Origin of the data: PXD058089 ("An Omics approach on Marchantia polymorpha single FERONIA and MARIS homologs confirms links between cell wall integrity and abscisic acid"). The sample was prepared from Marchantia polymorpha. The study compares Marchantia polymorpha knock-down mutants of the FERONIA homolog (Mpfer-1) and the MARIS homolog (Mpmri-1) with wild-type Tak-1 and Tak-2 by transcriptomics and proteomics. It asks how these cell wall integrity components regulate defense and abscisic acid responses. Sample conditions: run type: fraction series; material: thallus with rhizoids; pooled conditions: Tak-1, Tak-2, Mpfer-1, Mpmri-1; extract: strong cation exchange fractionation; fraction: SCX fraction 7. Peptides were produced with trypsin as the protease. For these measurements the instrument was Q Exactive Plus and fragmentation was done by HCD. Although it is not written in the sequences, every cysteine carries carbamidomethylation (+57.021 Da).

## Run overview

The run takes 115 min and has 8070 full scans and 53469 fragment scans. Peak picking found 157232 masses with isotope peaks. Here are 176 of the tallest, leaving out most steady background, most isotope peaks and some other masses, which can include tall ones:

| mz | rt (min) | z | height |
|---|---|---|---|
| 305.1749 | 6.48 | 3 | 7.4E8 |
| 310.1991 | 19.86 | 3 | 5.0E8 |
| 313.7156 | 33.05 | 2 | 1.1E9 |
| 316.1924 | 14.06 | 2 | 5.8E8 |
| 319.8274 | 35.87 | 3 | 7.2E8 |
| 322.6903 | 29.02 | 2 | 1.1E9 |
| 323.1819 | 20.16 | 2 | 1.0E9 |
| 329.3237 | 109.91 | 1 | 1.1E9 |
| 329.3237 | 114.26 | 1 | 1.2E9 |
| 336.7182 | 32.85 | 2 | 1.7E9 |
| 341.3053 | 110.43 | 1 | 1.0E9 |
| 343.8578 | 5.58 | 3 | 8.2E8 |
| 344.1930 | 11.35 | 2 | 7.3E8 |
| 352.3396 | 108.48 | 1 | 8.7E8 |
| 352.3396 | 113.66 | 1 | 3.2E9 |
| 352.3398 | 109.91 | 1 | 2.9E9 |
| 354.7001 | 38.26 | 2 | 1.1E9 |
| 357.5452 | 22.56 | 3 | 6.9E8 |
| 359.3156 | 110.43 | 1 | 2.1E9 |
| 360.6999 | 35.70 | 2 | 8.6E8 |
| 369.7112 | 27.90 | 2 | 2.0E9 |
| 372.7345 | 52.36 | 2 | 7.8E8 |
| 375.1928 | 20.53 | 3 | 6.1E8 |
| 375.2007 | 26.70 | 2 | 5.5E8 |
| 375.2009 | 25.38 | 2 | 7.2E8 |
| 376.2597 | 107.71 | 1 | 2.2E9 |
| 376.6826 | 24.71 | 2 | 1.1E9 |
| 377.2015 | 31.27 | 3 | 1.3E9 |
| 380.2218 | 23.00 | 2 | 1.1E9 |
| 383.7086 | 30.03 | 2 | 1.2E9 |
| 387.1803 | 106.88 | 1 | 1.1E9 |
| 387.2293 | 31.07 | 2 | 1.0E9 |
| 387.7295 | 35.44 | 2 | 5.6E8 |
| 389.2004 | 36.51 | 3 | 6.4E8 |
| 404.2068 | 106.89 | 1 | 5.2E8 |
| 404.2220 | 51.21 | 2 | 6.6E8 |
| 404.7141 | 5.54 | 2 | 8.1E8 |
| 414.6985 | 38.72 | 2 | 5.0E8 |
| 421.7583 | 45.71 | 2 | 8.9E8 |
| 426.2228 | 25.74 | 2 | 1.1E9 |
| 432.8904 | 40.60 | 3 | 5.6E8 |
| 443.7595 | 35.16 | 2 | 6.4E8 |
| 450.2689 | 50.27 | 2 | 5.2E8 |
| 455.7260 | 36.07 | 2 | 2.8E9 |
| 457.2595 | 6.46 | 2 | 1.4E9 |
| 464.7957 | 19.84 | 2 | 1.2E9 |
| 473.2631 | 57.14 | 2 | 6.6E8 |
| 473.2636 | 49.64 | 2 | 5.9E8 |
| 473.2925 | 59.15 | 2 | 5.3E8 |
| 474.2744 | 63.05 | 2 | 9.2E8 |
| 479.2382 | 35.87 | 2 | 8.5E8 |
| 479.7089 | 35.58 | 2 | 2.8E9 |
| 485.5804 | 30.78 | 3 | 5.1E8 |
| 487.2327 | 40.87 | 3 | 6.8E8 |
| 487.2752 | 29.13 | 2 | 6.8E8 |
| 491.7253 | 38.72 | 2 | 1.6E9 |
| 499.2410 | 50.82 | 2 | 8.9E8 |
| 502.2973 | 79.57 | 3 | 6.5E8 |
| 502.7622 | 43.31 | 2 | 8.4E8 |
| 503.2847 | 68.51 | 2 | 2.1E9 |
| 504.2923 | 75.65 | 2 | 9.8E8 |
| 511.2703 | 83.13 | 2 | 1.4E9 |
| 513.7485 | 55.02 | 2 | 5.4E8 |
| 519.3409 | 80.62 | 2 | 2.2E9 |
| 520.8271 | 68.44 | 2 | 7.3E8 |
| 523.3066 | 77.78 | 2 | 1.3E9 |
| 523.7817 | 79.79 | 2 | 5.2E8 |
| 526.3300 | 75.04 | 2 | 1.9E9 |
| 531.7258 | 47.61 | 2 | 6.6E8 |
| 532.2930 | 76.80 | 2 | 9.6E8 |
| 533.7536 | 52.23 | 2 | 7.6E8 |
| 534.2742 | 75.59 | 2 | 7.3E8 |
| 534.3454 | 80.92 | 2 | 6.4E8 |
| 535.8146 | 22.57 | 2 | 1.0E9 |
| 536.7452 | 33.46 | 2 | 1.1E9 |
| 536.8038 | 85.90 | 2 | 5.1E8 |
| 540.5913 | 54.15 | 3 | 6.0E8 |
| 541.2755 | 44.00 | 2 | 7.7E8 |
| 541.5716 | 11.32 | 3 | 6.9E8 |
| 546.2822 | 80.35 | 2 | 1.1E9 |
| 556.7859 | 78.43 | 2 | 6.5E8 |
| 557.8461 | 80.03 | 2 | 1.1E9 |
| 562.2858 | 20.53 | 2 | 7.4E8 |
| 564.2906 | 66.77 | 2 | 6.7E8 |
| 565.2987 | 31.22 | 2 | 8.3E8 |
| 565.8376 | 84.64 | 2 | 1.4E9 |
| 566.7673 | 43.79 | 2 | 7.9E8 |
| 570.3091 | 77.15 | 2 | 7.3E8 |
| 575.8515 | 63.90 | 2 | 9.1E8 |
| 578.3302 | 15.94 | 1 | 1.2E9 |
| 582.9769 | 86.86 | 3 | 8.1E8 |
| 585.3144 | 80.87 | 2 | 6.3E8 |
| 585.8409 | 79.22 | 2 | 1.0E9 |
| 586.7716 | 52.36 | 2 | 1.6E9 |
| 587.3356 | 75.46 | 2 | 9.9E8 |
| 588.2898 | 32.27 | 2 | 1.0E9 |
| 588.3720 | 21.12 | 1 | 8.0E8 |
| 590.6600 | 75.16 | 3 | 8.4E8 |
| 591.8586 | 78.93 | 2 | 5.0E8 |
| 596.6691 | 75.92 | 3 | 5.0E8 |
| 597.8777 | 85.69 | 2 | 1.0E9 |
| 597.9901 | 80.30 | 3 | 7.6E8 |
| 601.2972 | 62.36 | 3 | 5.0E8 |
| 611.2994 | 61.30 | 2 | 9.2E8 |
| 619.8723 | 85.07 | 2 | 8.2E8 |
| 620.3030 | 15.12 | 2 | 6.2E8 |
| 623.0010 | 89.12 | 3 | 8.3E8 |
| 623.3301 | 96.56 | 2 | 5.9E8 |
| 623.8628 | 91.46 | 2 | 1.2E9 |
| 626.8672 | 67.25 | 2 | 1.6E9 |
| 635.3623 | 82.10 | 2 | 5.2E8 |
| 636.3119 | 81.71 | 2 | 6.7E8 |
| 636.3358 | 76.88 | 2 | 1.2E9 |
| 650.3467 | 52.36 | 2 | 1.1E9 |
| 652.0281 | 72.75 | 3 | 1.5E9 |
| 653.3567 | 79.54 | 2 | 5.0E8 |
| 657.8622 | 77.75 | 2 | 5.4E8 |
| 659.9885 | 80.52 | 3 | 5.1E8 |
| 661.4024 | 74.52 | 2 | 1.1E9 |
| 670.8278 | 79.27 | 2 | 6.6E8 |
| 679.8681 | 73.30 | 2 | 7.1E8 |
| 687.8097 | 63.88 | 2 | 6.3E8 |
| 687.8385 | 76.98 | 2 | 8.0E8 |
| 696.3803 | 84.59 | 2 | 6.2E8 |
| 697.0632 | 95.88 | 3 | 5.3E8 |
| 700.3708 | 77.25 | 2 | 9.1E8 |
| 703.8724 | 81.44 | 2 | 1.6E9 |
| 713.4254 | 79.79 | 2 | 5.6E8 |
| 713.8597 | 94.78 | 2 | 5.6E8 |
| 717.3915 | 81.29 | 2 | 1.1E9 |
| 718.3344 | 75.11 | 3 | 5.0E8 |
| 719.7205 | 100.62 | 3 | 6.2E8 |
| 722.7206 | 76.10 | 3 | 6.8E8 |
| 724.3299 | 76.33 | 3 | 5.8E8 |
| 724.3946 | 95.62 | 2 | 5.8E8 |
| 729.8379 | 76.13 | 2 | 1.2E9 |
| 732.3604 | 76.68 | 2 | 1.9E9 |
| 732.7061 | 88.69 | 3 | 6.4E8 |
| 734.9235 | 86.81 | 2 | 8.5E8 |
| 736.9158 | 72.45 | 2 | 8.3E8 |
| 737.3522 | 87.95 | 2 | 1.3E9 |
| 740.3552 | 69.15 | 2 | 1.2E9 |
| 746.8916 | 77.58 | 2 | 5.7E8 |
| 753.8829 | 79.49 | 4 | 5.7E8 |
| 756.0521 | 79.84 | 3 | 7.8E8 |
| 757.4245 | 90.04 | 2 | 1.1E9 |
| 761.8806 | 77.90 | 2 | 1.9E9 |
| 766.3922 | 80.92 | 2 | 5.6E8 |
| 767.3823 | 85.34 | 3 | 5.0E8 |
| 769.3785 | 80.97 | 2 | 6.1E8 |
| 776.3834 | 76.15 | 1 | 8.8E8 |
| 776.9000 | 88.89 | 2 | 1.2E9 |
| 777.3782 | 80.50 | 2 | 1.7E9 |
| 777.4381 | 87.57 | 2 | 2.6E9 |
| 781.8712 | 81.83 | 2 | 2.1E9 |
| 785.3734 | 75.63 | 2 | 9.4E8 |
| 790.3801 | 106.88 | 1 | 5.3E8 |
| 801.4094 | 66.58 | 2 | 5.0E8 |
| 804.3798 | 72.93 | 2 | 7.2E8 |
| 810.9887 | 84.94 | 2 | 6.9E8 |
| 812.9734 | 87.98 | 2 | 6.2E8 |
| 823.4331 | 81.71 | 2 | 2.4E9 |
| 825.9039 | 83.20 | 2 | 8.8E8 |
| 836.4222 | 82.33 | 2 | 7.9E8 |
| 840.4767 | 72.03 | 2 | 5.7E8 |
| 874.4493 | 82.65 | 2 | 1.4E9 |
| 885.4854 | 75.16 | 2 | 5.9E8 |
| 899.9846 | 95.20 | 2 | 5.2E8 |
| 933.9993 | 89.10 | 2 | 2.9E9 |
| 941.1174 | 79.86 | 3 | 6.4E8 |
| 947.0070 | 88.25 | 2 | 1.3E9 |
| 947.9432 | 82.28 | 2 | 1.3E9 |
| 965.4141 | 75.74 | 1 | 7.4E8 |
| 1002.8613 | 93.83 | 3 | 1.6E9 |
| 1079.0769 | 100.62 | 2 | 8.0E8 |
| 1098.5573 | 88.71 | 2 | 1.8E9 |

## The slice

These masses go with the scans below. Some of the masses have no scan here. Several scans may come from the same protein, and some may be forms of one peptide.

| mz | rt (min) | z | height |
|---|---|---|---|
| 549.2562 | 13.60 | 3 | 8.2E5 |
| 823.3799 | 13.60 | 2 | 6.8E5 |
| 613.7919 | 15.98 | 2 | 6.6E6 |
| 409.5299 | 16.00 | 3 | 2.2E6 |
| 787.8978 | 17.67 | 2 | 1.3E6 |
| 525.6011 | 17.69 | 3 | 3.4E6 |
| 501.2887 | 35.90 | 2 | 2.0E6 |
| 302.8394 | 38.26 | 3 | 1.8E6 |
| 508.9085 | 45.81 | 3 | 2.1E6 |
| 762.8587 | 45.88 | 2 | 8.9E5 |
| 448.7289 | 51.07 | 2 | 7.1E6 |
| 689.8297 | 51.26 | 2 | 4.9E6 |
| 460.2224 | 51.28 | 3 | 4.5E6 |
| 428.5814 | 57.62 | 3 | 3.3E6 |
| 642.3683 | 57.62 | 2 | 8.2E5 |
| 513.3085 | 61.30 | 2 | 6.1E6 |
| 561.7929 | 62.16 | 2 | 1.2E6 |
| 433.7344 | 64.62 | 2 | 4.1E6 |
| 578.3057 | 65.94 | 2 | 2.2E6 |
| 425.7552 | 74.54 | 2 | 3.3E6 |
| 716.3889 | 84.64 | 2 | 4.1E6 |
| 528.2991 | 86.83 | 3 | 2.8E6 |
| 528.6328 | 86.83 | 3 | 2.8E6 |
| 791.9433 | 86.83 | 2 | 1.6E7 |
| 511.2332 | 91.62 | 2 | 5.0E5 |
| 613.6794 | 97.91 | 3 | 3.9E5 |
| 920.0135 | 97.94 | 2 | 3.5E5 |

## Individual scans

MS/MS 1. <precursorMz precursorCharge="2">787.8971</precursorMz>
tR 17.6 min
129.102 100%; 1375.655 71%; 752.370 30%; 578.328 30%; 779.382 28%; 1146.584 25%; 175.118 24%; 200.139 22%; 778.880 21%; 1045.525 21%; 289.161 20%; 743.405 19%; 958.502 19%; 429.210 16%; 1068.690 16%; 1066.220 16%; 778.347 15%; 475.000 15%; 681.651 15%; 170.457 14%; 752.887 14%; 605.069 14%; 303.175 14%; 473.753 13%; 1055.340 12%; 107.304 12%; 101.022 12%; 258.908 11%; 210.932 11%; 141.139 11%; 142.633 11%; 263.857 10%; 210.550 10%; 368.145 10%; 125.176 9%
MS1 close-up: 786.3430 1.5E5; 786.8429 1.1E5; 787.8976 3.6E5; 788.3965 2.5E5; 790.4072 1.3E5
Possible sequences:
- AKGGDTSSQNQLVNR, probability 99%
Annotated peaks:
1375.655  y13
752.370  y14(2+)
779.382  prec-17(2+)
1146.584  y10
175.118  y1
200.139  b2
778.880  prec-18(2+)
1045.525  y9
289.161  y2
743.405  y6
958.502  y8
429.210  b5

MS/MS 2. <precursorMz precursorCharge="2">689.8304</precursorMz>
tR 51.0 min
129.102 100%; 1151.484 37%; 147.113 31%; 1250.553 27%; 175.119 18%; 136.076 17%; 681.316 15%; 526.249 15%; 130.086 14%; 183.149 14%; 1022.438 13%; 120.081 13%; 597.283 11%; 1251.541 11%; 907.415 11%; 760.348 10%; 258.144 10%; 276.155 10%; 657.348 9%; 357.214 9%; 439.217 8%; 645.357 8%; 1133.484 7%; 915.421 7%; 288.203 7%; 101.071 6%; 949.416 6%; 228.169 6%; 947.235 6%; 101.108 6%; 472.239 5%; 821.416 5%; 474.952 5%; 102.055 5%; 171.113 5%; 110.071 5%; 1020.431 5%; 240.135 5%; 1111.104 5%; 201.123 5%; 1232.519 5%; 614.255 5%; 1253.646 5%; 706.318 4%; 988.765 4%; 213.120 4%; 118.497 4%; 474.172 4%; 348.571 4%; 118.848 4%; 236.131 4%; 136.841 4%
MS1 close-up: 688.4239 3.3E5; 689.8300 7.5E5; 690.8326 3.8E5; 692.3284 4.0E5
Possible sequences:
- KVEDFYASYEK, probability 99%
Annotated peaks:
129.102  y1-18
1151.484  y9
147.113  y1
1250.553  y10
136.076  Y immonium
681.316  prec-17(2+)
526.249  y4
130.086  y1-17
1022.438  y8
120.081  F immonium
597.283  y5
907.415  y7
760.348  y6
258.144  y2-18
276.155  y2
357.214  b3
439.217  y3
1133.484  y9-18
228.169  b2
101.108  a1
472.239  b4
102.055  E immonium

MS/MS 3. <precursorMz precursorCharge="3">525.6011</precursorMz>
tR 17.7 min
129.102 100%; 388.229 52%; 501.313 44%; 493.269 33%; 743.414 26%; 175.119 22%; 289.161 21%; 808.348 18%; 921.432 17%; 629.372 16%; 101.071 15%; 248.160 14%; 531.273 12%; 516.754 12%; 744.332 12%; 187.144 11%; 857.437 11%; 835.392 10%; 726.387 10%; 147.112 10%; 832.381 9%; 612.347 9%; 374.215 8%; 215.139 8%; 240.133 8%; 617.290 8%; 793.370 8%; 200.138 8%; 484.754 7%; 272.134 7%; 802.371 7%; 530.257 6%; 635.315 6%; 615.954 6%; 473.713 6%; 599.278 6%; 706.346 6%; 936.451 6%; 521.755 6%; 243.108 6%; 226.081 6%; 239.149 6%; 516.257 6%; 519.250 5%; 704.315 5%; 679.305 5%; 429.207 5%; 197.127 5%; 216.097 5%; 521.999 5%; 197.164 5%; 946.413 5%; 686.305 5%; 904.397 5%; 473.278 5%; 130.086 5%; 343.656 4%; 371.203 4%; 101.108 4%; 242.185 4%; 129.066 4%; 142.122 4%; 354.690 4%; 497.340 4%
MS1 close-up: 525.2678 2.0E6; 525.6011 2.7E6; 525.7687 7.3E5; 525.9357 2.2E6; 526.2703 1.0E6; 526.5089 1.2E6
The same neutral mass as scan 1, in a different charge state and at about the same time. Shared peaks include scan 1's b2, b5, y1, y2 and y6.
Possible sequences:
- AKGGDTSSQNQLVNR, probability 98%
Annotated peaks:
388.229  y3
501.313  y4
743.414  y6
175.119  y1
289.161  y2
629.372  y5
101.071  Q immonium
726.387  y6-17
832.381  b9
612.347  y5-17
240.133  b3-17
617.290  b7
200.138  b2
272.134  y2-17
530.257  b6
473.713  b10(2+)
599.278  b7-18
243.108  internal QN
239.149  b3-18
704.315  b8
429.207  b5
216.097  internal SQ
946.413  b10
686.305  b8-18
343.656  b8-18(2+)
371.203  y3-17
101.108  K immonium
Another precursor seems to contribute: KQFDPADTK/2 at m/z 525.27, with y1 147.112, y2 248.160, y5 531.273, y7 793.370, b7 802.371, y8 921.432

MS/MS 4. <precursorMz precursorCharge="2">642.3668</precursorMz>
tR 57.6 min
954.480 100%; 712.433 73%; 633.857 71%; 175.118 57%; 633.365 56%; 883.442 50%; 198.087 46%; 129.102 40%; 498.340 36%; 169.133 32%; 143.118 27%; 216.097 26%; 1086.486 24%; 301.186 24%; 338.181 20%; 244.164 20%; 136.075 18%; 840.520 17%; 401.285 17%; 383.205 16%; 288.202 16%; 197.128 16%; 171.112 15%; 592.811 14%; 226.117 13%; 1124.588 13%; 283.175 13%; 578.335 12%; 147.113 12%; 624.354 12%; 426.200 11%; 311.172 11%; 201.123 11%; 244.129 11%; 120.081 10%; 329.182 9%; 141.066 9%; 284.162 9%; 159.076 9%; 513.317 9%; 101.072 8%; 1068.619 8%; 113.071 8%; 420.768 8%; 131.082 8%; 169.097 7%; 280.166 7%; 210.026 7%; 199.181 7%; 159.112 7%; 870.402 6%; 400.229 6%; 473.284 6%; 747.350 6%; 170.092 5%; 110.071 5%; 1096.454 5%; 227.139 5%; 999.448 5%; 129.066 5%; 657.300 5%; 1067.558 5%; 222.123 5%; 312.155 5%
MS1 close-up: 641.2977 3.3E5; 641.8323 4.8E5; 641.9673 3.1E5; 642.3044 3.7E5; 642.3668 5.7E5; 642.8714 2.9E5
Possible sequences:
- QSIDKPVDILR, probability 99%
Annotated peaks:
712.433  y6
633.857  prec-17(2+)
175.118  y1
633.365  prec-18(2+)
883.442  b8
198.087  b2-18
169.133  internal PV-28
216.097  b2
301.186  a3
840.520  y7
401.285  y3
288.202  y2
197.128  internal PV
578.335  y10(2+)
426.200  b4-18
311.172  b3-18
201.123  internal SI
244.129  internal DK
329.182  b3
101.072  a1
420.768  y7(2+)
312.155  b3-17

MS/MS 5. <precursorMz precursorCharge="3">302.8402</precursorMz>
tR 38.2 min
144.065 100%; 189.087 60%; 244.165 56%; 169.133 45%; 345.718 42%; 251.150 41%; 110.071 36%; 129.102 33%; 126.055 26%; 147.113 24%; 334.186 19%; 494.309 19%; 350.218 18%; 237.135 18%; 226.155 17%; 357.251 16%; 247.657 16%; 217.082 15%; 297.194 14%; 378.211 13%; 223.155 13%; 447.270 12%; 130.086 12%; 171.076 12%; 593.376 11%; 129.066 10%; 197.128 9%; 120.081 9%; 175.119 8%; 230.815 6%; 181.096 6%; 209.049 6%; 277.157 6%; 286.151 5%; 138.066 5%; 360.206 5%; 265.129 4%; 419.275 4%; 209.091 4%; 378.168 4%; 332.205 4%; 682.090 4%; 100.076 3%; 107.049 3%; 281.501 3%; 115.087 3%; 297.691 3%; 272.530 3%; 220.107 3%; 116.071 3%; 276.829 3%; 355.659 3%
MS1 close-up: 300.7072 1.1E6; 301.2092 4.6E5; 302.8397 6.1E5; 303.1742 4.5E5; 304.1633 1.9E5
Possible sequences:
- DTPVHLPK, probability 99%
Annotated peaks:
189.087  a2
244.165  y2
345.718  y6(2+)
110.071  H immonium
129.102  y1-18
147.113  y1
334.186  internal PVH
494.309  y4
350.218  internal VHL
226.155  y2-18
357.251  y3
247.657  y4(2+)
217.082  b2
297.194  y5(2+)
447.270  internal PVHL
130.086  y1-17
593.376  y5
230.815  y6(3+)

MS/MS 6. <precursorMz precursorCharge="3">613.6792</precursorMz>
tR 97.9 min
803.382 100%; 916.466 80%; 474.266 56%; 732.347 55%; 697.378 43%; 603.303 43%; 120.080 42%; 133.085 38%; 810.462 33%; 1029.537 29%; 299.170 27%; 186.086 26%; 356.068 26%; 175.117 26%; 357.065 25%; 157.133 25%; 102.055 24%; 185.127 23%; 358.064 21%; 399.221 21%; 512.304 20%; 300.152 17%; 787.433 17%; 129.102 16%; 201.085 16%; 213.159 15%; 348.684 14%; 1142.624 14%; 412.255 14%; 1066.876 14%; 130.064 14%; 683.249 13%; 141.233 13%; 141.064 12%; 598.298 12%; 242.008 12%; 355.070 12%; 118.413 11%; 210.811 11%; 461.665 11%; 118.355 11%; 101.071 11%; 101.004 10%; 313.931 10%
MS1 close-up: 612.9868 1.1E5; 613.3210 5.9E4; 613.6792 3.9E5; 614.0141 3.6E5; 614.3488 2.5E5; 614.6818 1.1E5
Possible sequences:
- IADVLGQLLLAEEGLER, probability 99%
Annotated peaks:
803.382  y7
916.466  y8
474.266  y4
732.347  y6
697.378  b7
603.303  y5
810.462  b8
1029.537  y9
299.170  internal LGQ
186.086  internal GQ
175.117  y1
157.133  a2
102.055  E immonium
185.127  b2
399.221  b4
512.304  b5
300.152  b3
201.085  internal AE
213.159  internal VL
1142.624  y10
412.255  internal LGQL
101.071  Q immonium

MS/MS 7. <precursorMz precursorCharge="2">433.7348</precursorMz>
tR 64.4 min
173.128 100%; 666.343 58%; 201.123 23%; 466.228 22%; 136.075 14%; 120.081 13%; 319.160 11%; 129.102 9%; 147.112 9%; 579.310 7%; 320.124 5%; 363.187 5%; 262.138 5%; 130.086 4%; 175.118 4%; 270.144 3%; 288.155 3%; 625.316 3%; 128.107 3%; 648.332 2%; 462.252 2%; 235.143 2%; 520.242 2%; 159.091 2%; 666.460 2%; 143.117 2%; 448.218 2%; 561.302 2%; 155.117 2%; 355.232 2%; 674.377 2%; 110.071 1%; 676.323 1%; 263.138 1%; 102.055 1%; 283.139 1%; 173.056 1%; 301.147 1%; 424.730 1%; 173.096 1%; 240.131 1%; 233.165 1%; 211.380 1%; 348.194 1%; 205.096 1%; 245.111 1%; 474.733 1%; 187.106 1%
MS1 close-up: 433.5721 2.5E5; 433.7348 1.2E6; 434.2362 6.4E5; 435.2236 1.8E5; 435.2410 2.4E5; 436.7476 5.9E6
Possible sequences:
- SLSLFGDK, probability 99%
Annotated peaks:
173.128  a2
666.343  y6
201.123  b2
466.228  y4
120.081  F immonium
319.160  y3
129.102  y1-18
147.112  y1
579.310  y5
320.124  internal FGD
262.138  y2
130.086  y1-17
270.144  b3-18
288.155  b3
648.332  y6-18
448.218  y4-18
561.302  y5-18
173.056  internal GD
301.147  y3-18
424.730  prec-18(2+)
205.096  internal FG
245.111  y2-17

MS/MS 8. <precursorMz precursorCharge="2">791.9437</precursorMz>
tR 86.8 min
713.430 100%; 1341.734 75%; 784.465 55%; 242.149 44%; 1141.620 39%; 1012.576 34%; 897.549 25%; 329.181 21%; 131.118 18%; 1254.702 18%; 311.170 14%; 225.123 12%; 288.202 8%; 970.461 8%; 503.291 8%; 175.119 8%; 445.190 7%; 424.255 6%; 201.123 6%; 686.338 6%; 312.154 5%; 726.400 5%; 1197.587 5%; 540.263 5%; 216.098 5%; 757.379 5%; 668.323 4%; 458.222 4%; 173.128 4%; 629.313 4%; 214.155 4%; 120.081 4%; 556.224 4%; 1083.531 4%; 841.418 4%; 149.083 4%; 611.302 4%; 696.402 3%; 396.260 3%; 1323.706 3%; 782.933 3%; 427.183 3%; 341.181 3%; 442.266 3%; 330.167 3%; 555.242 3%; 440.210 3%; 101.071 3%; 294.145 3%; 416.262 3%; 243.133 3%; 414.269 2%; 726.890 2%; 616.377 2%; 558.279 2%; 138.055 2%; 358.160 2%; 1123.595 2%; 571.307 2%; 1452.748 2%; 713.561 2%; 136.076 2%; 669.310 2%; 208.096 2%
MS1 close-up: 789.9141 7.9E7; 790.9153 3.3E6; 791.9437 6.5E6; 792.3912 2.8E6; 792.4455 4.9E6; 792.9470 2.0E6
Possible sequences:
- IQSLEDLAPLSQLR, probability 99%
Annotated peaks:
713.430  y6
1341.734  y12
784.465  y7
242.149  b2
1141.620  y10
1012.576  y9
897.549  y8
329.181  b3
1254.702  y11
311.170  b3-18
225.123  b2-17
288.202  y2
503.291  y4
175.119  y1
445.190  internal SLED
424.255  b4-18
201.123  internal SL
686.338  b6
312.154  b3-17
726.400  y13-18(2+)
216.098  internal QS
668.323  b6-18
458.222  internal QSLE
173.128  internal SL-28
214.155  a2
696.402  y6-17
782.933  prec-18(2+)
442.266  b4
330.167  internal SLE
101.071  Q immonium
416.262  y3
243.133  internal LE
414.269  a4
726.890  y13-17(2+)
616.377  y5
358.160  internal LED
571.307  b5
669.310  b6-17

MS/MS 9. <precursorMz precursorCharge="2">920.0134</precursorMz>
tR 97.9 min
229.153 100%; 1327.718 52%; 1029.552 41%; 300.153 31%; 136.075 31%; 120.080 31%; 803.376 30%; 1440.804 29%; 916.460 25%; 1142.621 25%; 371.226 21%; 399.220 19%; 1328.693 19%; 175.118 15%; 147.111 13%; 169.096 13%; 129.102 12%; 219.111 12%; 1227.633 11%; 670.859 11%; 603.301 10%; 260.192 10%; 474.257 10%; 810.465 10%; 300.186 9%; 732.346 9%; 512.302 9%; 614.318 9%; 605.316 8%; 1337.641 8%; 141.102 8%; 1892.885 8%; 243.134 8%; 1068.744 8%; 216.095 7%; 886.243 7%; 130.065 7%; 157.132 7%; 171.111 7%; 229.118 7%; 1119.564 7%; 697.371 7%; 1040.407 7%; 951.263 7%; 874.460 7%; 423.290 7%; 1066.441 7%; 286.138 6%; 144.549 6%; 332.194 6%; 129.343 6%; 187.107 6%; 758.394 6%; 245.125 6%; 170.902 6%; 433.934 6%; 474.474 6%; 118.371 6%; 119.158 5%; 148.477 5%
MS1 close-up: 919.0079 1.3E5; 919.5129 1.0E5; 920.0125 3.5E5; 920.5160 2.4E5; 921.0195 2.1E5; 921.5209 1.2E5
The same neutral mass as scan 6, at another charge and at about the same time. Shared peaks include scan 6's y1, y4, y5, y6, y7, y8, y9 and y10.
Possible sequences:
- IADVLGQLLLAEEGLER, probability 99%
Annotated peaks:
1327.718  y12
1029.552  y9
300.153  b3
803.376  y7
1440.804  y13
916.460  y8
1142.621  y10
371.226  a4
399.220  b4
175.118  y1
603.301  y5
474.257  y4
810.465  b8
732.346  y6
512.302  b5
157.132  a2
697.371  b7
286.138  internal ADV

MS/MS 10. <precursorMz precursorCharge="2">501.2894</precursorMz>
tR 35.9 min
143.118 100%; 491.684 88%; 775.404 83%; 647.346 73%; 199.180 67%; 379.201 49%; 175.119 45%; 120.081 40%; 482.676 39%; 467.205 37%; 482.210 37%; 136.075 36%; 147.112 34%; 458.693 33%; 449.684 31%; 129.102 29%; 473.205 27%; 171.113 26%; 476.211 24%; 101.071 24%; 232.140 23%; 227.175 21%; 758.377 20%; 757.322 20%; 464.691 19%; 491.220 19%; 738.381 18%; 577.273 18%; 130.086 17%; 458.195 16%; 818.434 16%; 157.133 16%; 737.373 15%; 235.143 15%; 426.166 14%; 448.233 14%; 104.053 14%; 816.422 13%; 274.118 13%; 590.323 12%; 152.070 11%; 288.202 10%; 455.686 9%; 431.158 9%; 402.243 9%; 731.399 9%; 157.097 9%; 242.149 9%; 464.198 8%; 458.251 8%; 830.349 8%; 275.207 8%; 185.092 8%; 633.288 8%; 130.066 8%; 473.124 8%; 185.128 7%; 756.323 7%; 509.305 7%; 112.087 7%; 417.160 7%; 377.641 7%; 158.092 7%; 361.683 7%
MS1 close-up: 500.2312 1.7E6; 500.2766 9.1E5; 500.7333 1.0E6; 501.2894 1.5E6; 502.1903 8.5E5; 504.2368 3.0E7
Possible sequences:
- LLQGSTNLR, probability 99%
Annotated peaks:
775.404  y7
647.346  y6
199.180  a2
379.201  y7-18(2+)
175.119  y1
101.071  Q immonium
227.175  b2
758.377  y7-17
590.323  y5
288.202  y2
402.243  y3
112.087  R-17 immonium
158.092  y1-17

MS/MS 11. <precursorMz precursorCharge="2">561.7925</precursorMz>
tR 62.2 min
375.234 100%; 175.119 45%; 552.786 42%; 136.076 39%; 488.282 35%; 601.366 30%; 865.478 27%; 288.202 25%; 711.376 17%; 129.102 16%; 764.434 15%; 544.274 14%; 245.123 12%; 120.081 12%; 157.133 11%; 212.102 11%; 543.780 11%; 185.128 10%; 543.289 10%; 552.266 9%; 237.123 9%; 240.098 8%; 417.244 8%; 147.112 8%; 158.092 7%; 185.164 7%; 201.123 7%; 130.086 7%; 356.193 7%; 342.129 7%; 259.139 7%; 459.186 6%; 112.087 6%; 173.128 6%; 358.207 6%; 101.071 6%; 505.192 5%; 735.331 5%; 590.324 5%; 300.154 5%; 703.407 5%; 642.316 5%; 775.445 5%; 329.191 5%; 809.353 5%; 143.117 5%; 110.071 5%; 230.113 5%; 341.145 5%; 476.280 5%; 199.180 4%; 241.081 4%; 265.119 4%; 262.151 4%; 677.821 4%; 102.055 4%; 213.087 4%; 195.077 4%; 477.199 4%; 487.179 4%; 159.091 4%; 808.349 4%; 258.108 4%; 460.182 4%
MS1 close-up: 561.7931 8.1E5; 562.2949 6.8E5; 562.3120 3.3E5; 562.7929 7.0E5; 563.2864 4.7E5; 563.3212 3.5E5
Possible sequences:
- QETYLAELR, probability 99%
Annotated peaks:
175.119  y1
552.786  prec-18(2+)
136.076  Y immonium
488.282  y4
601.366  y5
865.478  y7
288.202  y2
764.434  y6
157.133  internal LA-28
185.128  internal LA
237.123  internal TY-28
240.098  b2-18
417.244  y3
158.092  y1-17
342.129  b3-17
112.087  R-17 immonium
101.071  a1
505.192  b4-17
230.113  a2
341.145  b3-18
241.081  b2-17
265.119  internal TY
102.055  E immonium
258.108  b2

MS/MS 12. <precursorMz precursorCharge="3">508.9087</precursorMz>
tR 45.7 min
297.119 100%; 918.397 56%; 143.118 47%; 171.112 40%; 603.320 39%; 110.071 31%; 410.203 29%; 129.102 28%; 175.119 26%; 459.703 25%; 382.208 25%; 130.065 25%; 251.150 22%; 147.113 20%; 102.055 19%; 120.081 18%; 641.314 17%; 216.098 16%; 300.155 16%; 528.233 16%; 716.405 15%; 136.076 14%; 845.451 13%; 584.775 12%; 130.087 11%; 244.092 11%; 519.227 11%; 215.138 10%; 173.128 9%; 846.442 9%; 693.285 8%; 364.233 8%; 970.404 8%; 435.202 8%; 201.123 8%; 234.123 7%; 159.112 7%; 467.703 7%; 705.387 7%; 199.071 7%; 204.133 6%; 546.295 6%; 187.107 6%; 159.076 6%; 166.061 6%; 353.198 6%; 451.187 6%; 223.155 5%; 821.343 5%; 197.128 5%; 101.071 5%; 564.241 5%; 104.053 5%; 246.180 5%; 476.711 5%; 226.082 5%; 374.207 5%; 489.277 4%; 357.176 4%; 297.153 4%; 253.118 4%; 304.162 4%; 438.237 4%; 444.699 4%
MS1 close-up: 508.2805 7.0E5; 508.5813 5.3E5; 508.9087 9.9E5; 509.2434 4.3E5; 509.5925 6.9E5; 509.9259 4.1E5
Possible sequences:
- NELLHPQEEMER, probability 99%
Annotated peaks:
918.397  y7
110.071  H immonium
175.119  y1
459.703  y7(2+)
102.055  E immonium
641.314  y10(2+)
216.098  a2
528.233  y8(2+)
584.775  y9(2+)
244.092  b2
519.227  y8-18(2+)
693.285  y5
364.233  internal LLH
435.202  y3
451.187  y7-17(2+)
821.343  y6
101.071  Q immonium
564.241  y4
104.053  M immonium
226.082  b2-18
357.176  b3
304.162  y2

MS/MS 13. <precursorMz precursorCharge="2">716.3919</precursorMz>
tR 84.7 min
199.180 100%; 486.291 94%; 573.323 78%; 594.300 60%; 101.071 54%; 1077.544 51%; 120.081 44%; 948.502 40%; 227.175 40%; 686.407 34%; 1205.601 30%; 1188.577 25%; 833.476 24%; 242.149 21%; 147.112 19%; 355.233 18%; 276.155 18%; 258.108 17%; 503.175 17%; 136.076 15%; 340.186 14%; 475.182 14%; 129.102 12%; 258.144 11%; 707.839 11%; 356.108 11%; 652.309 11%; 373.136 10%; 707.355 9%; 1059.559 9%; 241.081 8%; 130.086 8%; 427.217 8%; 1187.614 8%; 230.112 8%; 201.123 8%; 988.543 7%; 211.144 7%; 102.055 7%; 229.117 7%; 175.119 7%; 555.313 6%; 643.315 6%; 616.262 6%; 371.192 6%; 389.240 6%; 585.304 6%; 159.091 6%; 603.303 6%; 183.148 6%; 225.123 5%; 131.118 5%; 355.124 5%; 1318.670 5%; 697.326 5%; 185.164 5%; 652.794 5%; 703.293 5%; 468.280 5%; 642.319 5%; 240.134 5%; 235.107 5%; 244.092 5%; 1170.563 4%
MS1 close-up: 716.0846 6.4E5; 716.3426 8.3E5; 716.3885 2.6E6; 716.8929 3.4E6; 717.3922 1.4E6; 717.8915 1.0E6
Possible sequences:
- LLQEDFLSPLEK, probability 99%
Annotated peaks:
199.180  a2
486.291  y4
573.323  y5
594.300  y10-18(2+)
101.071  Q immonium
1077.544  y9
120.081  F immonium
948.502  y8
227.175  b2
686.407  y6
1205.601  y10
1188.577  y10-17
833.476  y7
242.149  internal LQ
147.112  y1
355.233  b3
276.155  y2
258.108  internal QE
340.186  internal PLE
129.102  y1-18
258.144  y2-18
373.136  internal QED
130.086  y1-17
427.217  internal SPLE
230.112  internal QE-28
201.123  internal LS
211.144  internal PL
102.055  E immonium
555.313  y5-18
371.192  internal LQE
389.240  y3
603.303  y10(2+)
183.148  internal PL-28
355.124  internal QED-18
468.280  y4-18

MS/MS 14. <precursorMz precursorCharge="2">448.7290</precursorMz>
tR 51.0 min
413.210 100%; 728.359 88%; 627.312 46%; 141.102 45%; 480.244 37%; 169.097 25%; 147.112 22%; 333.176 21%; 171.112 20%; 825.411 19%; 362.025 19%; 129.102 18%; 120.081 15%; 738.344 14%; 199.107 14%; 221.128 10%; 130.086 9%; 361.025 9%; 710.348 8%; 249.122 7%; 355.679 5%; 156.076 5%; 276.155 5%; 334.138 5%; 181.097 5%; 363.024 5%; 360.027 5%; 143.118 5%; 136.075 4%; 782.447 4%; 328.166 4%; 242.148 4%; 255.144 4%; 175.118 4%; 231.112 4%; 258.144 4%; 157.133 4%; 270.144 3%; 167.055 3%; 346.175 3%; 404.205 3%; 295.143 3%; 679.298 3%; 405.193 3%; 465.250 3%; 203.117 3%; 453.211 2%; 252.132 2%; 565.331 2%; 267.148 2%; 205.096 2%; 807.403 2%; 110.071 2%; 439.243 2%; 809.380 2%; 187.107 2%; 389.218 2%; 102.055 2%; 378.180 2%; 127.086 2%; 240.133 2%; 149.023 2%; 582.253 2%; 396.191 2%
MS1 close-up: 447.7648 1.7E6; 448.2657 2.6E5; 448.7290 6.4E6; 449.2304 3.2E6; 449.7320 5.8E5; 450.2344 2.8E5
Possible sequences:
- APTFFGEK, probability 99%
Annotated peaks:
413.210  y7(2+)
728.359  y6
627.312  y5
141.102  a2
480.244  y4
169.097  b2
147.112  y1
333.176  y3
171.112  internal PT-28
825.411  y7
129.102  y1-18
120.081  F immonium
199.107  internal PT
221.128  internal TF-28
130.086  y1-17
710.348  y6-18
249.122  internal TF
355.679  y6-18(2+)
276.155  y2
334.138  internal FGE
181.097  internal PT-18
328.166  internal PTF-18
242.148  a3
231.112  internal TF-18
258.144  y2-18
270.144  b3
346.175  internal PTF
404.205  y7-18(2+)
295.143  internal FF
453.211  internal TFFG
252.132  b3-18
267.148  internal FF-28
205.096  internal FG
807.403  y7-18
102.055  E immonium
378.180  internal TFF-18
396.191  internal TFF

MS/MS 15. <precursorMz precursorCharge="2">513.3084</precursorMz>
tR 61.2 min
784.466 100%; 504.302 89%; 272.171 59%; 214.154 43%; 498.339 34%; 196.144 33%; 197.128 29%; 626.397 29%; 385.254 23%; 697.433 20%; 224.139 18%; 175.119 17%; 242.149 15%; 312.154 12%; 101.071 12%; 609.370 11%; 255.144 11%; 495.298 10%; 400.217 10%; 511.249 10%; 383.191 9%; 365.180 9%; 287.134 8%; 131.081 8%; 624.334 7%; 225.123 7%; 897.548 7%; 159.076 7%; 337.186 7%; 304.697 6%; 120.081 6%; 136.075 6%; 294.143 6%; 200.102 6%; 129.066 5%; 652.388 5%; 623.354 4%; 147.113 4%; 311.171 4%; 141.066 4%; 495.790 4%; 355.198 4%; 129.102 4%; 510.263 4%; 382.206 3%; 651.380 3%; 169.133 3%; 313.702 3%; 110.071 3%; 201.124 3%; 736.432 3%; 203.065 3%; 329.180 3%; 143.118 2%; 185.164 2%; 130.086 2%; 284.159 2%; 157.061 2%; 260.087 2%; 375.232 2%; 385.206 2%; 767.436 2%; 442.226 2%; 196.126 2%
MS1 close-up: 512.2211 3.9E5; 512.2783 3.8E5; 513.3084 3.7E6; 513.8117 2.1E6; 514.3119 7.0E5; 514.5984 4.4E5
Possible sequences:
- QLSAQLIPR, probability 99%
Annotated peaks:
784.466  y7
504.302  prec-18(2+)
272.171  y2
214.154  a2
498.339  y4
626.397  y5
385.254  y3
697.433  y6
224.139  b2-18
175.119  y1
242.149  b2
312.154  b3-17
101.071  a1
609.370  y5-17
255.144  y2-17
400.217  b4
511.249  b5-17
383.191  b4-17
287.134  internal SAQ
131.081  internal SA-28
624.334  b6-17
225.123  b2-17
897.548  y8
159.076  internal SA
200.102  internal AQ
623.354  b6-18
311.171  b3-18
141.066  internal SA-18
510.263  b5-18
382.206  b4-18
313.702  y5(2+)
201.124  internal LS
736.432  b7-18
329.180  b3
767.436  y7-17

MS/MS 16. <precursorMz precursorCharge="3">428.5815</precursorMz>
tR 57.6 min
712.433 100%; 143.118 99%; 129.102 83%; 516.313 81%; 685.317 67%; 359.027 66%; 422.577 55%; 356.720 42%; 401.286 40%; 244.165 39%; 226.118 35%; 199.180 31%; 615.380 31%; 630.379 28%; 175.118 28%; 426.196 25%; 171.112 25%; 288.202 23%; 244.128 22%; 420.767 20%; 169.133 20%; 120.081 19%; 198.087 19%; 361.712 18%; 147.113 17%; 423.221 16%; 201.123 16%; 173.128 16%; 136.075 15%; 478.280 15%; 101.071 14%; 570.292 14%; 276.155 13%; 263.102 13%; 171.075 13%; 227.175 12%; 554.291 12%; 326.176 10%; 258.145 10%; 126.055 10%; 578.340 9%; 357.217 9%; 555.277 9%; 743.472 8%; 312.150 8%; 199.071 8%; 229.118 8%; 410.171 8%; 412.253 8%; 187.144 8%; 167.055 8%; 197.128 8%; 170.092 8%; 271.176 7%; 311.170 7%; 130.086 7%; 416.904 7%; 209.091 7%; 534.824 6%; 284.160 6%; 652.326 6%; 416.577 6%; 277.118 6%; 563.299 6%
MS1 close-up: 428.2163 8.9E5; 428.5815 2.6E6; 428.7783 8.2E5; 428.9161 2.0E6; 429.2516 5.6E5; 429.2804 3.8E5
The same neutral mass as scan 4, at another charge and at about the same time. The peaks in common include that scan's y1, y2, y3, y6, y7(2+) and y10(2+).
Possible sequences:
- QSIDKPVDILR, probability 99%
Annotated peaks:
712.433  y6
516.313  y4
422.577  prec-18(3+)
356.720  y6(2+)
401.286  y3
199.180  internal IL-28
615.380  y5
175.118  y1
426.196  b4-18
288.202  y2
244.128  internal DK
420.767  y7(2+)
169.133  internal PV-28
198.087  b2-18
201.123  internal SI
173.128  internal SI-28
478.280  y8(2+)
101.071  a1
227.175  internal IL
554.291  b5-18
326.176  b6-18(2+)
578.340  y10(2+)
555.277  b5-17
312.150  b3-17
199.071  b2-17
229.118  internal ID
412.253  y7-17(2+)
197.128  internal PV
271.176  y2-17
311.170  b3-18
534.824  y9(2+)
652.326  b6-17

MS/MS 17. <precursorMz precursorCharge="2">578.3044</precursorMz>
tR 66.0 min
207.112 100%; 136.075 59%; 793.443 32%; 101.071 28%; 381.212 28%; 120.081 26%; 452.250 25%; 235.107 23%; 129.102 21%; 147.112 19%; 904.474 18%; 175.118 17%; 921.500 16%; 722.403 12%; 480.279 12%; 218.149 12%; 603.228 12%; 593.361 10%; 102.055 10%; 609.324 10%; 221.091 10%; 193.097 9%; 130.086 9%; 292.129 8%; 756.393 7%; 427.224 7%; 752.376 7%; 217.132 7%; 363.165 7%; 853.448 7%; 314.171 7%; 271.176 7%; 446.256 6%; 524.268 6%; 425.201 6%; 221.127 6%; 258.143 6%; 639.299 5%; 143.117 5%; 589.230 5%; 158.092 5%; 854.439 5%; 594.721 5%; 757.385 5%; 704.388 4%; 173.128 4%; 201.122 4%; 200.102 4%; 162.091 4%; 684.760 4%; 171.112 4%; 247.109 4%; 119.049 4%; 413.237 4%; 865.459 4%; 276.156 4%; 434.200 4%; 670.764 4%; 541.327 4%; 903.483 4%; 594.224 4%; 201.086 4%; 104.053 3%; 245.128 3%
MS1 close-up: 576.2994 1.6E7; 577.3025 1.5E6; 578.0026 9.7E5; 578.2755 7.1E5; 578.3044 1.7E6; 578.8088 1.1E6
Possible sequences:
- SFQELFKEK, probability 70%
- something unlisted, probability 30%
Annotated peaks:
207.112  a2
793.443  y6
101.071  Q immonium
120.081  F immonium
452.250  y7-18(2+)
235.107  b2
129.102  y1-18
147.112  y1
904.474  y7-17
921.500  y7
102.055  E immonium
130.086  y1-17
363.165  b3
258.143  y2-18
276.156  y2
903.483  y7-18
Another precursor seems to contribute: KDDDREDDSEYSPFYGIEK/4 at m/z 577.75, with y4 446.256, y5 609.324, y6 756.393, y7 853.448

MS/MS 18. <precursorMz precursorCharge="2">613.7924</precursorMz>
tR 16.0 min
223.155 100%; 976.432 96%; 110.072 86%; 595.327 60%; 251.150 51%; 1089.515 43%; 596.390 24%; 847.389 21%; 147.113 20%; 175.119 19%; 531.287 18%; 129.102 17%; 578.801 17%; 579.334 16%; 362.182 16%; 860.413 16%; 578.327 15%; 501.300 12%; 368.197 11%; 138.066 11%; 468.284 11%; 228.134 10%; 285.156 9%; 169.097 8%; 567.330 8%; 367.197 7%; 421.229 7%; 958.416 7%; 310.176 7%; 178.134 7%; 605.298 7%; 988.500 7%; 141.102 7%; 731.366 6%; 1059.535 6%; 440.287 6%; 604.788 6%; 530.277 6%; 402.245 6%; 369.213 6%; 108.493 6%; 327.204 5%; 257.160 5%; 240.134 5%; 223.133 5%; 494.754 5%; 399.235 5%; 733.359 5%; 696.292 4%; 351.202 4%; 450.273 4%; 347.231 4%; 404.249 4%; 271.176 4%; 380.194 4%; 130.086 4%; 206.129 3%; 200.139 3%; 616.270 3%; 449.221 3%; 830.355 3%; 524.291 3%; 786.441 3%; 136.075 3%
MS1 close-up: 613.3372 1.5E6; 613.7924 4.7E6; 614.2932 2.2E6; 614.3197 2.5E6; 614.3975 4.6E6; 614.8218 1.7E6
Possible sequences:
- HIENSDENIR, probability 99%
Annotated peaks:
223.155  a2
976.432  y8
110.072  H immonium
251.150  b2
1089.515  y9
847.389  y7
175.119  y1
531.287  y4
362.182  b3-18
228.134  internal NI
958.416  y8-18
604.788  prec-18(2+)
402.245  y3
696.292  b6
271.176  y2-17
380.194  b3
200.139  internal NI-28
830.355  y7-17

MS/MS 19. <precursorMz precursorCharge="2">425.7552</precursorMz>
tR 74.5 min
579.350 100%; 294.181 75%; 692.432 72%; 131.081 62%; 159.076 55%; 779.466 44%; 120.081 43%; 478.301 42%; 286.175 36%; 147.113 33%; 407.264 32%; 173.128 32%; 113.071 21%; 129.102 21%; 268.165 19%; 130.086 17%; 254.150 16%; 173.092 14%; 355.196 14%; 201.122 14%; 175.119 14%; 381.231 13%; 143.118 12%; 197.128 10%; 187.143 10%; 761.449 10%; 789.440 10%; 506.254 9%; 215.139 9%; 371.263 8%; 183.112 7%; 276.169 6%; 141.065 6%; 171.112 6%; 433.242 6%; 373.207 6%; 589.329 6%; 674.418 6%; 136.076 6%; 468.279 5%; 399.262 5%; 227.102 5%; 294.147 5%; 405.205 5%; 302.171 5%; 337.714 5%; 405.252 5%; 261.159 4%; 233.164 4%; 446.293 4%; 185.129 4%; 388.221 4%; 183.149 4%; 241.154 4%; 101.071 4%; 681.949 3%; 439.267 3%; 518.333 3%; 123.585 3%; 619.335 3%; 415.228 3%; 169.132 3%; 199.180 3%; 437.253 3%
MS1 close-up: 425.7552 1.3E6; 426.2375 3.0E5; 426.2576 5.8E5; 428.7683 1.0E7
Possible sequences:
- ASLTALFK, probability 99%
Annotated peaks:
579.350  y5
294.181  y2
692.432  y6
131.081  a2
159.076  b2
779.466  y7
120.081  F immonium
478.301  y4
286.175  internal LTA
147.113  y1
407.264  y3
173.128  internal SL-28
129.102  y1-18
268.165  internal LTA-18
130.086  y1-17
254.150  b3-18
173.092  internal TA
355.196  b4-18
201.122  internal SL
381.231  y7-18(2+)
197.128  internal LT-18
187.143  internal LT-28
761.449  y7-18
215.139  internal LT
183.112  internal SL-18
276.169  y2-18
141.065  b2-18
433.242  internal TALF
373.207  b4
674.418  y6-18
399.262  internal LTAL
302.171  internal SLT
337.714  y6-18(2+)
261.159  internal LF
233.164  internal LF-28
185.129  internal AL

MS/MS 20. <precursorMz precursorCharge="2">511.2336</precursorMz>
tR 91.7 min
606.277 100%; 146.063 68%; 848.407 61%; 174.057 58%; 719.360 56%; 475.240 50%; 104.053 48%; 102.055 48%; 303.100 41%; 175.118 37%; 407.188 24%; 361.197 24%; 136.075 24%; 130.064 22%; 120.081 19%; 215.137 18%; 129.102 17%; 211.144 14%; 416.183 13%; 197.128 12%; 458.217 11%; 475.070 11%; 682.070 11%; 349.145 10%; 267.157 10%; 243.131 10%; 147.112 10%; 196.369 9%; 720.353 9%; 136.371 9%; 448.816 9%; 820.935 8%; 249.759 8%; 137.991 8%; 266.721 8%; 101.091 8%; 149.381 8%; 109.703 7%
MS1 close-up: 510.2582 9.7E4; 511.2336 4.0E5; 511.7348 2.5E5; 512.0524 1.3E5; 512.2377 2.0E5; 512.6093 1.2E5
Possible sequences:
- [+42.0106]-MELMNWR, probability 99%
Annotated peaks:
606.277  y4
146.063  a1
848.407  y6
174.057  b1
719.360  y5
475.240  y3
104.053  M immonium
102.055  E immonium
303.100  b2
175.118  y1
361.197  y2
215.137  internal EL-28
416.183  b3
458.217  y3-17
243.131  internal EL

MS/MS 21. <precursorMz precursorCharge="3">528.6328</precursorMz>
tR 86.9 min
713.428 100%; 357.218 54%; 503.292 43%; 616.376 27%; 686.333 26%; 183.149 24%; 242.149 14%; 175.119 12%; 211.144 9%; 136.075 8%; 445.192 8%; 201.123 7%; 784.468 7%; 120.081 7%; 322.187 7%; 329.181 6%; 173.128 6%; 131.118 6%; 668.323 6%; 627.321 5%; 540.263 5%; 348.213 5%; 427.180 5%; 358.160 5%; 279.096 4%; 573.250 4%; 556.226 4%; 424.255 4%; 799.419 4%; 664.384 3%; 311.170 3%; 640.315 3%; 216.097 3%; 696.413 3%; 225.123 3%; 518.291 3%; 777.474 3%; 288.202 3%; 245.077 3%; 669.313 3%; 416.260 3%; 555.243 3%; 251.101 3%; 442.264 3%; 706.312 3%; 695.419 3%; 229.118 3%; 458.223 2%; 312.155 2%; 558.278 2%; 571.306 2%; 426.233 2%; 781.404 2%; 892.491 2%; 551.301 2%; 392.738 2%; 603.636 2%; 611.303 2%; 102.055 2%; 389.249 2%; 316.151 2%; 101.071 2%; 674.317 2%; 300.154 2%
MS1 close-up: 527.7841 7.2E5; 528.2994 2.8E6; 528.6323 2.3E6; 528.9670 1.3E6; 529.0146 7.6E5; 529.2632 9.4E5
Possible sequences:
- IQSLEDLAPLSQLR at M+1, probability 99%
Annotated peaks:
713.428  y6
357.218  y6(2+)
503.292  y4
616.376  y5
686.333  b6
183.149  internal PL-28
242.149  b2
175.119  y1
211.144  internal PL
445.192  internal SLED
201.123  internal SL
784.468  y7
329.181  b3
173.128  internal SL-28
668.323  b6-18
348.213  y6-18(2+)
358.160  internal LED
424.255  b4-18
799.419  b7
311.170  b3-18
216.097  internal QS
225.123  b2-17
288.202  y2
245.077  internal ED
669.313  b6-17
416.260  y3
442.264  b4
695.419  y6-18
229.118  internal DL
458.223  internal QSLE
312.155  b3-17
571.306  b5
426.233  internal PLSQ
781.404  b7-18
392.738  y7(2+)
102.055  E immonium
101.071  Q immonium
300.154  internal DLA

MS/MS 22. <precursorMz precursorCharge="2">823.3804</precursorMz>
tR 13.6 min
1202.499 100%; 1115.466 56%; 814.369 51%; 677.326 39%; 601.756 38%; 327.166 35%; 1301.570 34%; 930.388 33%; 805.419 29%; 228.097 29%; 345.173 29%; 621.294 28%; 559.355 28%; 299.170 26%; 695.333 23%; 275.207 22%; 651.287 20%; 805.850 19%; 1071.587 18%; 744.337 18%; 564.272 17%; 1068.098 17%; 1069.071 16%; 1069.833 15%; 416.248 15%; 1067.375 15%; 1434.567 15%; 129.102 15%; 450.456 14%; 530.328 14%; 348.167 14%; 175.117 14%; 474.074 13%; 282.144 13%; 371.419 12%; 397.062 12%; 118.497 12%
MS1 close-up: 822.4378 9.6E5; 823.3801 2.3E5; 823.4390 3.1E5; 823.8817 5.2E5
Possible sequences:
- GTSVVSGQDGHGGTGSSR, probability 90%
Annotated peaks:
1202.499  y13
1115.466  y12
814.369  prec-18(2+)
601.756  y13(2+)
327.166  b4-18
1301.570  y14
930.388  y10
228.097  b3-18
345.173  b4
621.294  y7
651.287  y14(2+)
744.337  y16(2+)
564.272  y6
175.117  y1

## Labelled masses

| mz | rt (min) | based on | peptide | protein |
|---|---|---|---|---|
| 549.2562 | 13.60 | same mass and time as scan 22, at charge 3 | GTSVVSGQDGHGGTGSSR | Deoxynucleoside kinase domain-containing protein (A0A176VG54) |
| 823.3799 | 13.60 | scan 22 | GTSVVSGQDGHGGTGSSR | Deoxynucleoside kinase domain-containing protein (A0A176VG54) |
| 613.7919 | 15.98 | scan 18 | HIENSDENIR | Apoptosis inhibitor 5 (A0AAF6BUC7) |
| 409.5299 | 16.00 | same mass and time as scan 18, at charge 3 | HIENSDENIR | Apoptosis inhibitor 5 (A0AAF6BUC7) |
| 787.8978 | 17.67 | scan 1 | AKGGDTSSQNQLVNR | Apoptosis inhibitor 5 (A0AAF6BUC7) |
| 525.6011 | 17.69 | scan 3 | AKGGDTSSQNQLVNR | Apoptosis inhibitor 5 (A0AAF6BUC7) |
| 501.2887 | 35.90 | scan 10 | LLQGSTNLR | COR domain-containing protein (A0AAF6AUR5) |
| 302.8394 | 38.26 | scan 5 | DTPVHLPK | Apoptosis inhibitor 5 (A0AAF6BUC7) |
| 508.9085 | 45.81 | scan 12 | NELLHPQEEMER | Apoptosis inhibitor 5 (A0AAF6BUC7) |
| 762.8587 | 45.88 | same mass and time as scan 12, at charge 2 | NELLHPQEEMER | Apoptosis inhibitor 5 (A0AAF6BUC7) |
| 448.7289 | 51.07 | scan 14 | APTFFGEK | Apoptosis inhibitor 5 (A0AAF6BUC7) |
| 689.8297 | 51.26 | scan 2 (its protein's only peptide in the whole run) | KVEDFYASYEK | Cytochrome c oxidase subunit 5C (A0AAF6AVC9) (rests on one peptide) |
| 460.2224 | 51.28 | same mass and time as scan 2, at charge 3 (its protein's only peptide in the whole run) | KVEDFYASYEK | Cytochrome c oxidase subunit 5C (A0AAF6AVC9) (rests on one peptide) |
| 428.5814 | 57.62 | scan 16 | QSIDKPVDILR | COR domain-containing protein (A0AAF6AUR5) |
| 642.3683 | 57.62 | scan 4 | QSIDKPVDILR | COR domain-containing protein (A0AAF6AUR5) |
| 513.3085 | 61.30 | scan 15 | QLSAQLIPR | Apoptosis inhibitor 5 (A0AAF6BUC7) |
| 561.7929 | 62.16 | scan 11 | QETYLAELR | COR domain-containing protein (A0AAF6AUR5) |
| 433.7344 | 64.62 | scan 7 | SLSLFGDK | Apoptosis inhibitor 5 (A0AAF6BUC7) |
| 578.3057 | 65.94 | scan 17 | SFQELFKEK (uncertain) | COR domain-containing protein (A0AAF6AUR5), if the peptide is right |
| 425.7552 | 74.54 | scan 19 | ASLTALFK | Apoptosis inhibitor 5 (A0AAF6BUC7) |
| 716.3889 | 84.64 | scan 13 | LLQEDFLSPLEK | COR domain-containing protein (A0AAF6AUR5) |
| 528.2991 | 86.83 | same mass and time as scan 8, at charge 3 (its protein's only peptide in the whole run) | IQSLEDLAPLSQLR | U2A'/phosphoprotein 32 family A C-terminal domain-containing protein (A0A176VXP0) (rests on one peptide) |
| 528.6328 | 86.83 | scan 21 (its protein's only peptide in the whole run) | IQSLEDLAPLSQLR at M+1 | U2A'/phosphoprotein 32 family A C-terminal domain-containing protein (A0A176VXP0) (rests on one peptide) |
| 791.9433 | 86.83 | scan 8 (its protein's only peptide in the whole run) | IQSLEDLAPLSQLR | U2A'/phosphoprotein 32 family A C-terminal domain-containing protein (A0A176VXP0) (rests on one peptide) |
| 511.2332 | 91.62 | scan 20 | [+42.0106]-MELMNWR | Deoxynucleoside kinase domain-containing protein (A0A176VG54) |
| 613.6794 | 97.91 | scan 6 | IADVLGQLLLAEEGLER | Apoptosis inhibitor 5 (A0AAF6BUC7) |
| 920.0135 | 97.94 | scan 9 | IADVLGQLLLAEEGLER | Apoptosis inhibitor 5 (A0AAF6BUC7) |

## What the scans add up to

- Scans 1, 3, 5, 6, 7, 9, 12, 14, 15, 18 and 19: 9 peptides of Apoptosis inhibitor 5 (Mp_6g20990, A0AAF6BUC7). These scans cover residues 49-57, 98-122, 139-156, 172-183, 210-217, 454-461 and 502-516 of its 548 residues.
- Scans 4, 10, 11, 13 and 16: 4 peptides of COR domain-containing protein (Mp_1g27080, A0AAF6AUR5). These scans cover residues 269-277, 714-722, 1063-1074 and 1278-1288 of its 1638 residues. Scan 17 may belong here too.
- Scans 20 and 22: 2 peptides of Deoxynucleoside kinase domain-containing protein (AXG93_1520s1010, A0A176VG54). These scans cover residues 1-7 and 200-217 of its 312 residues.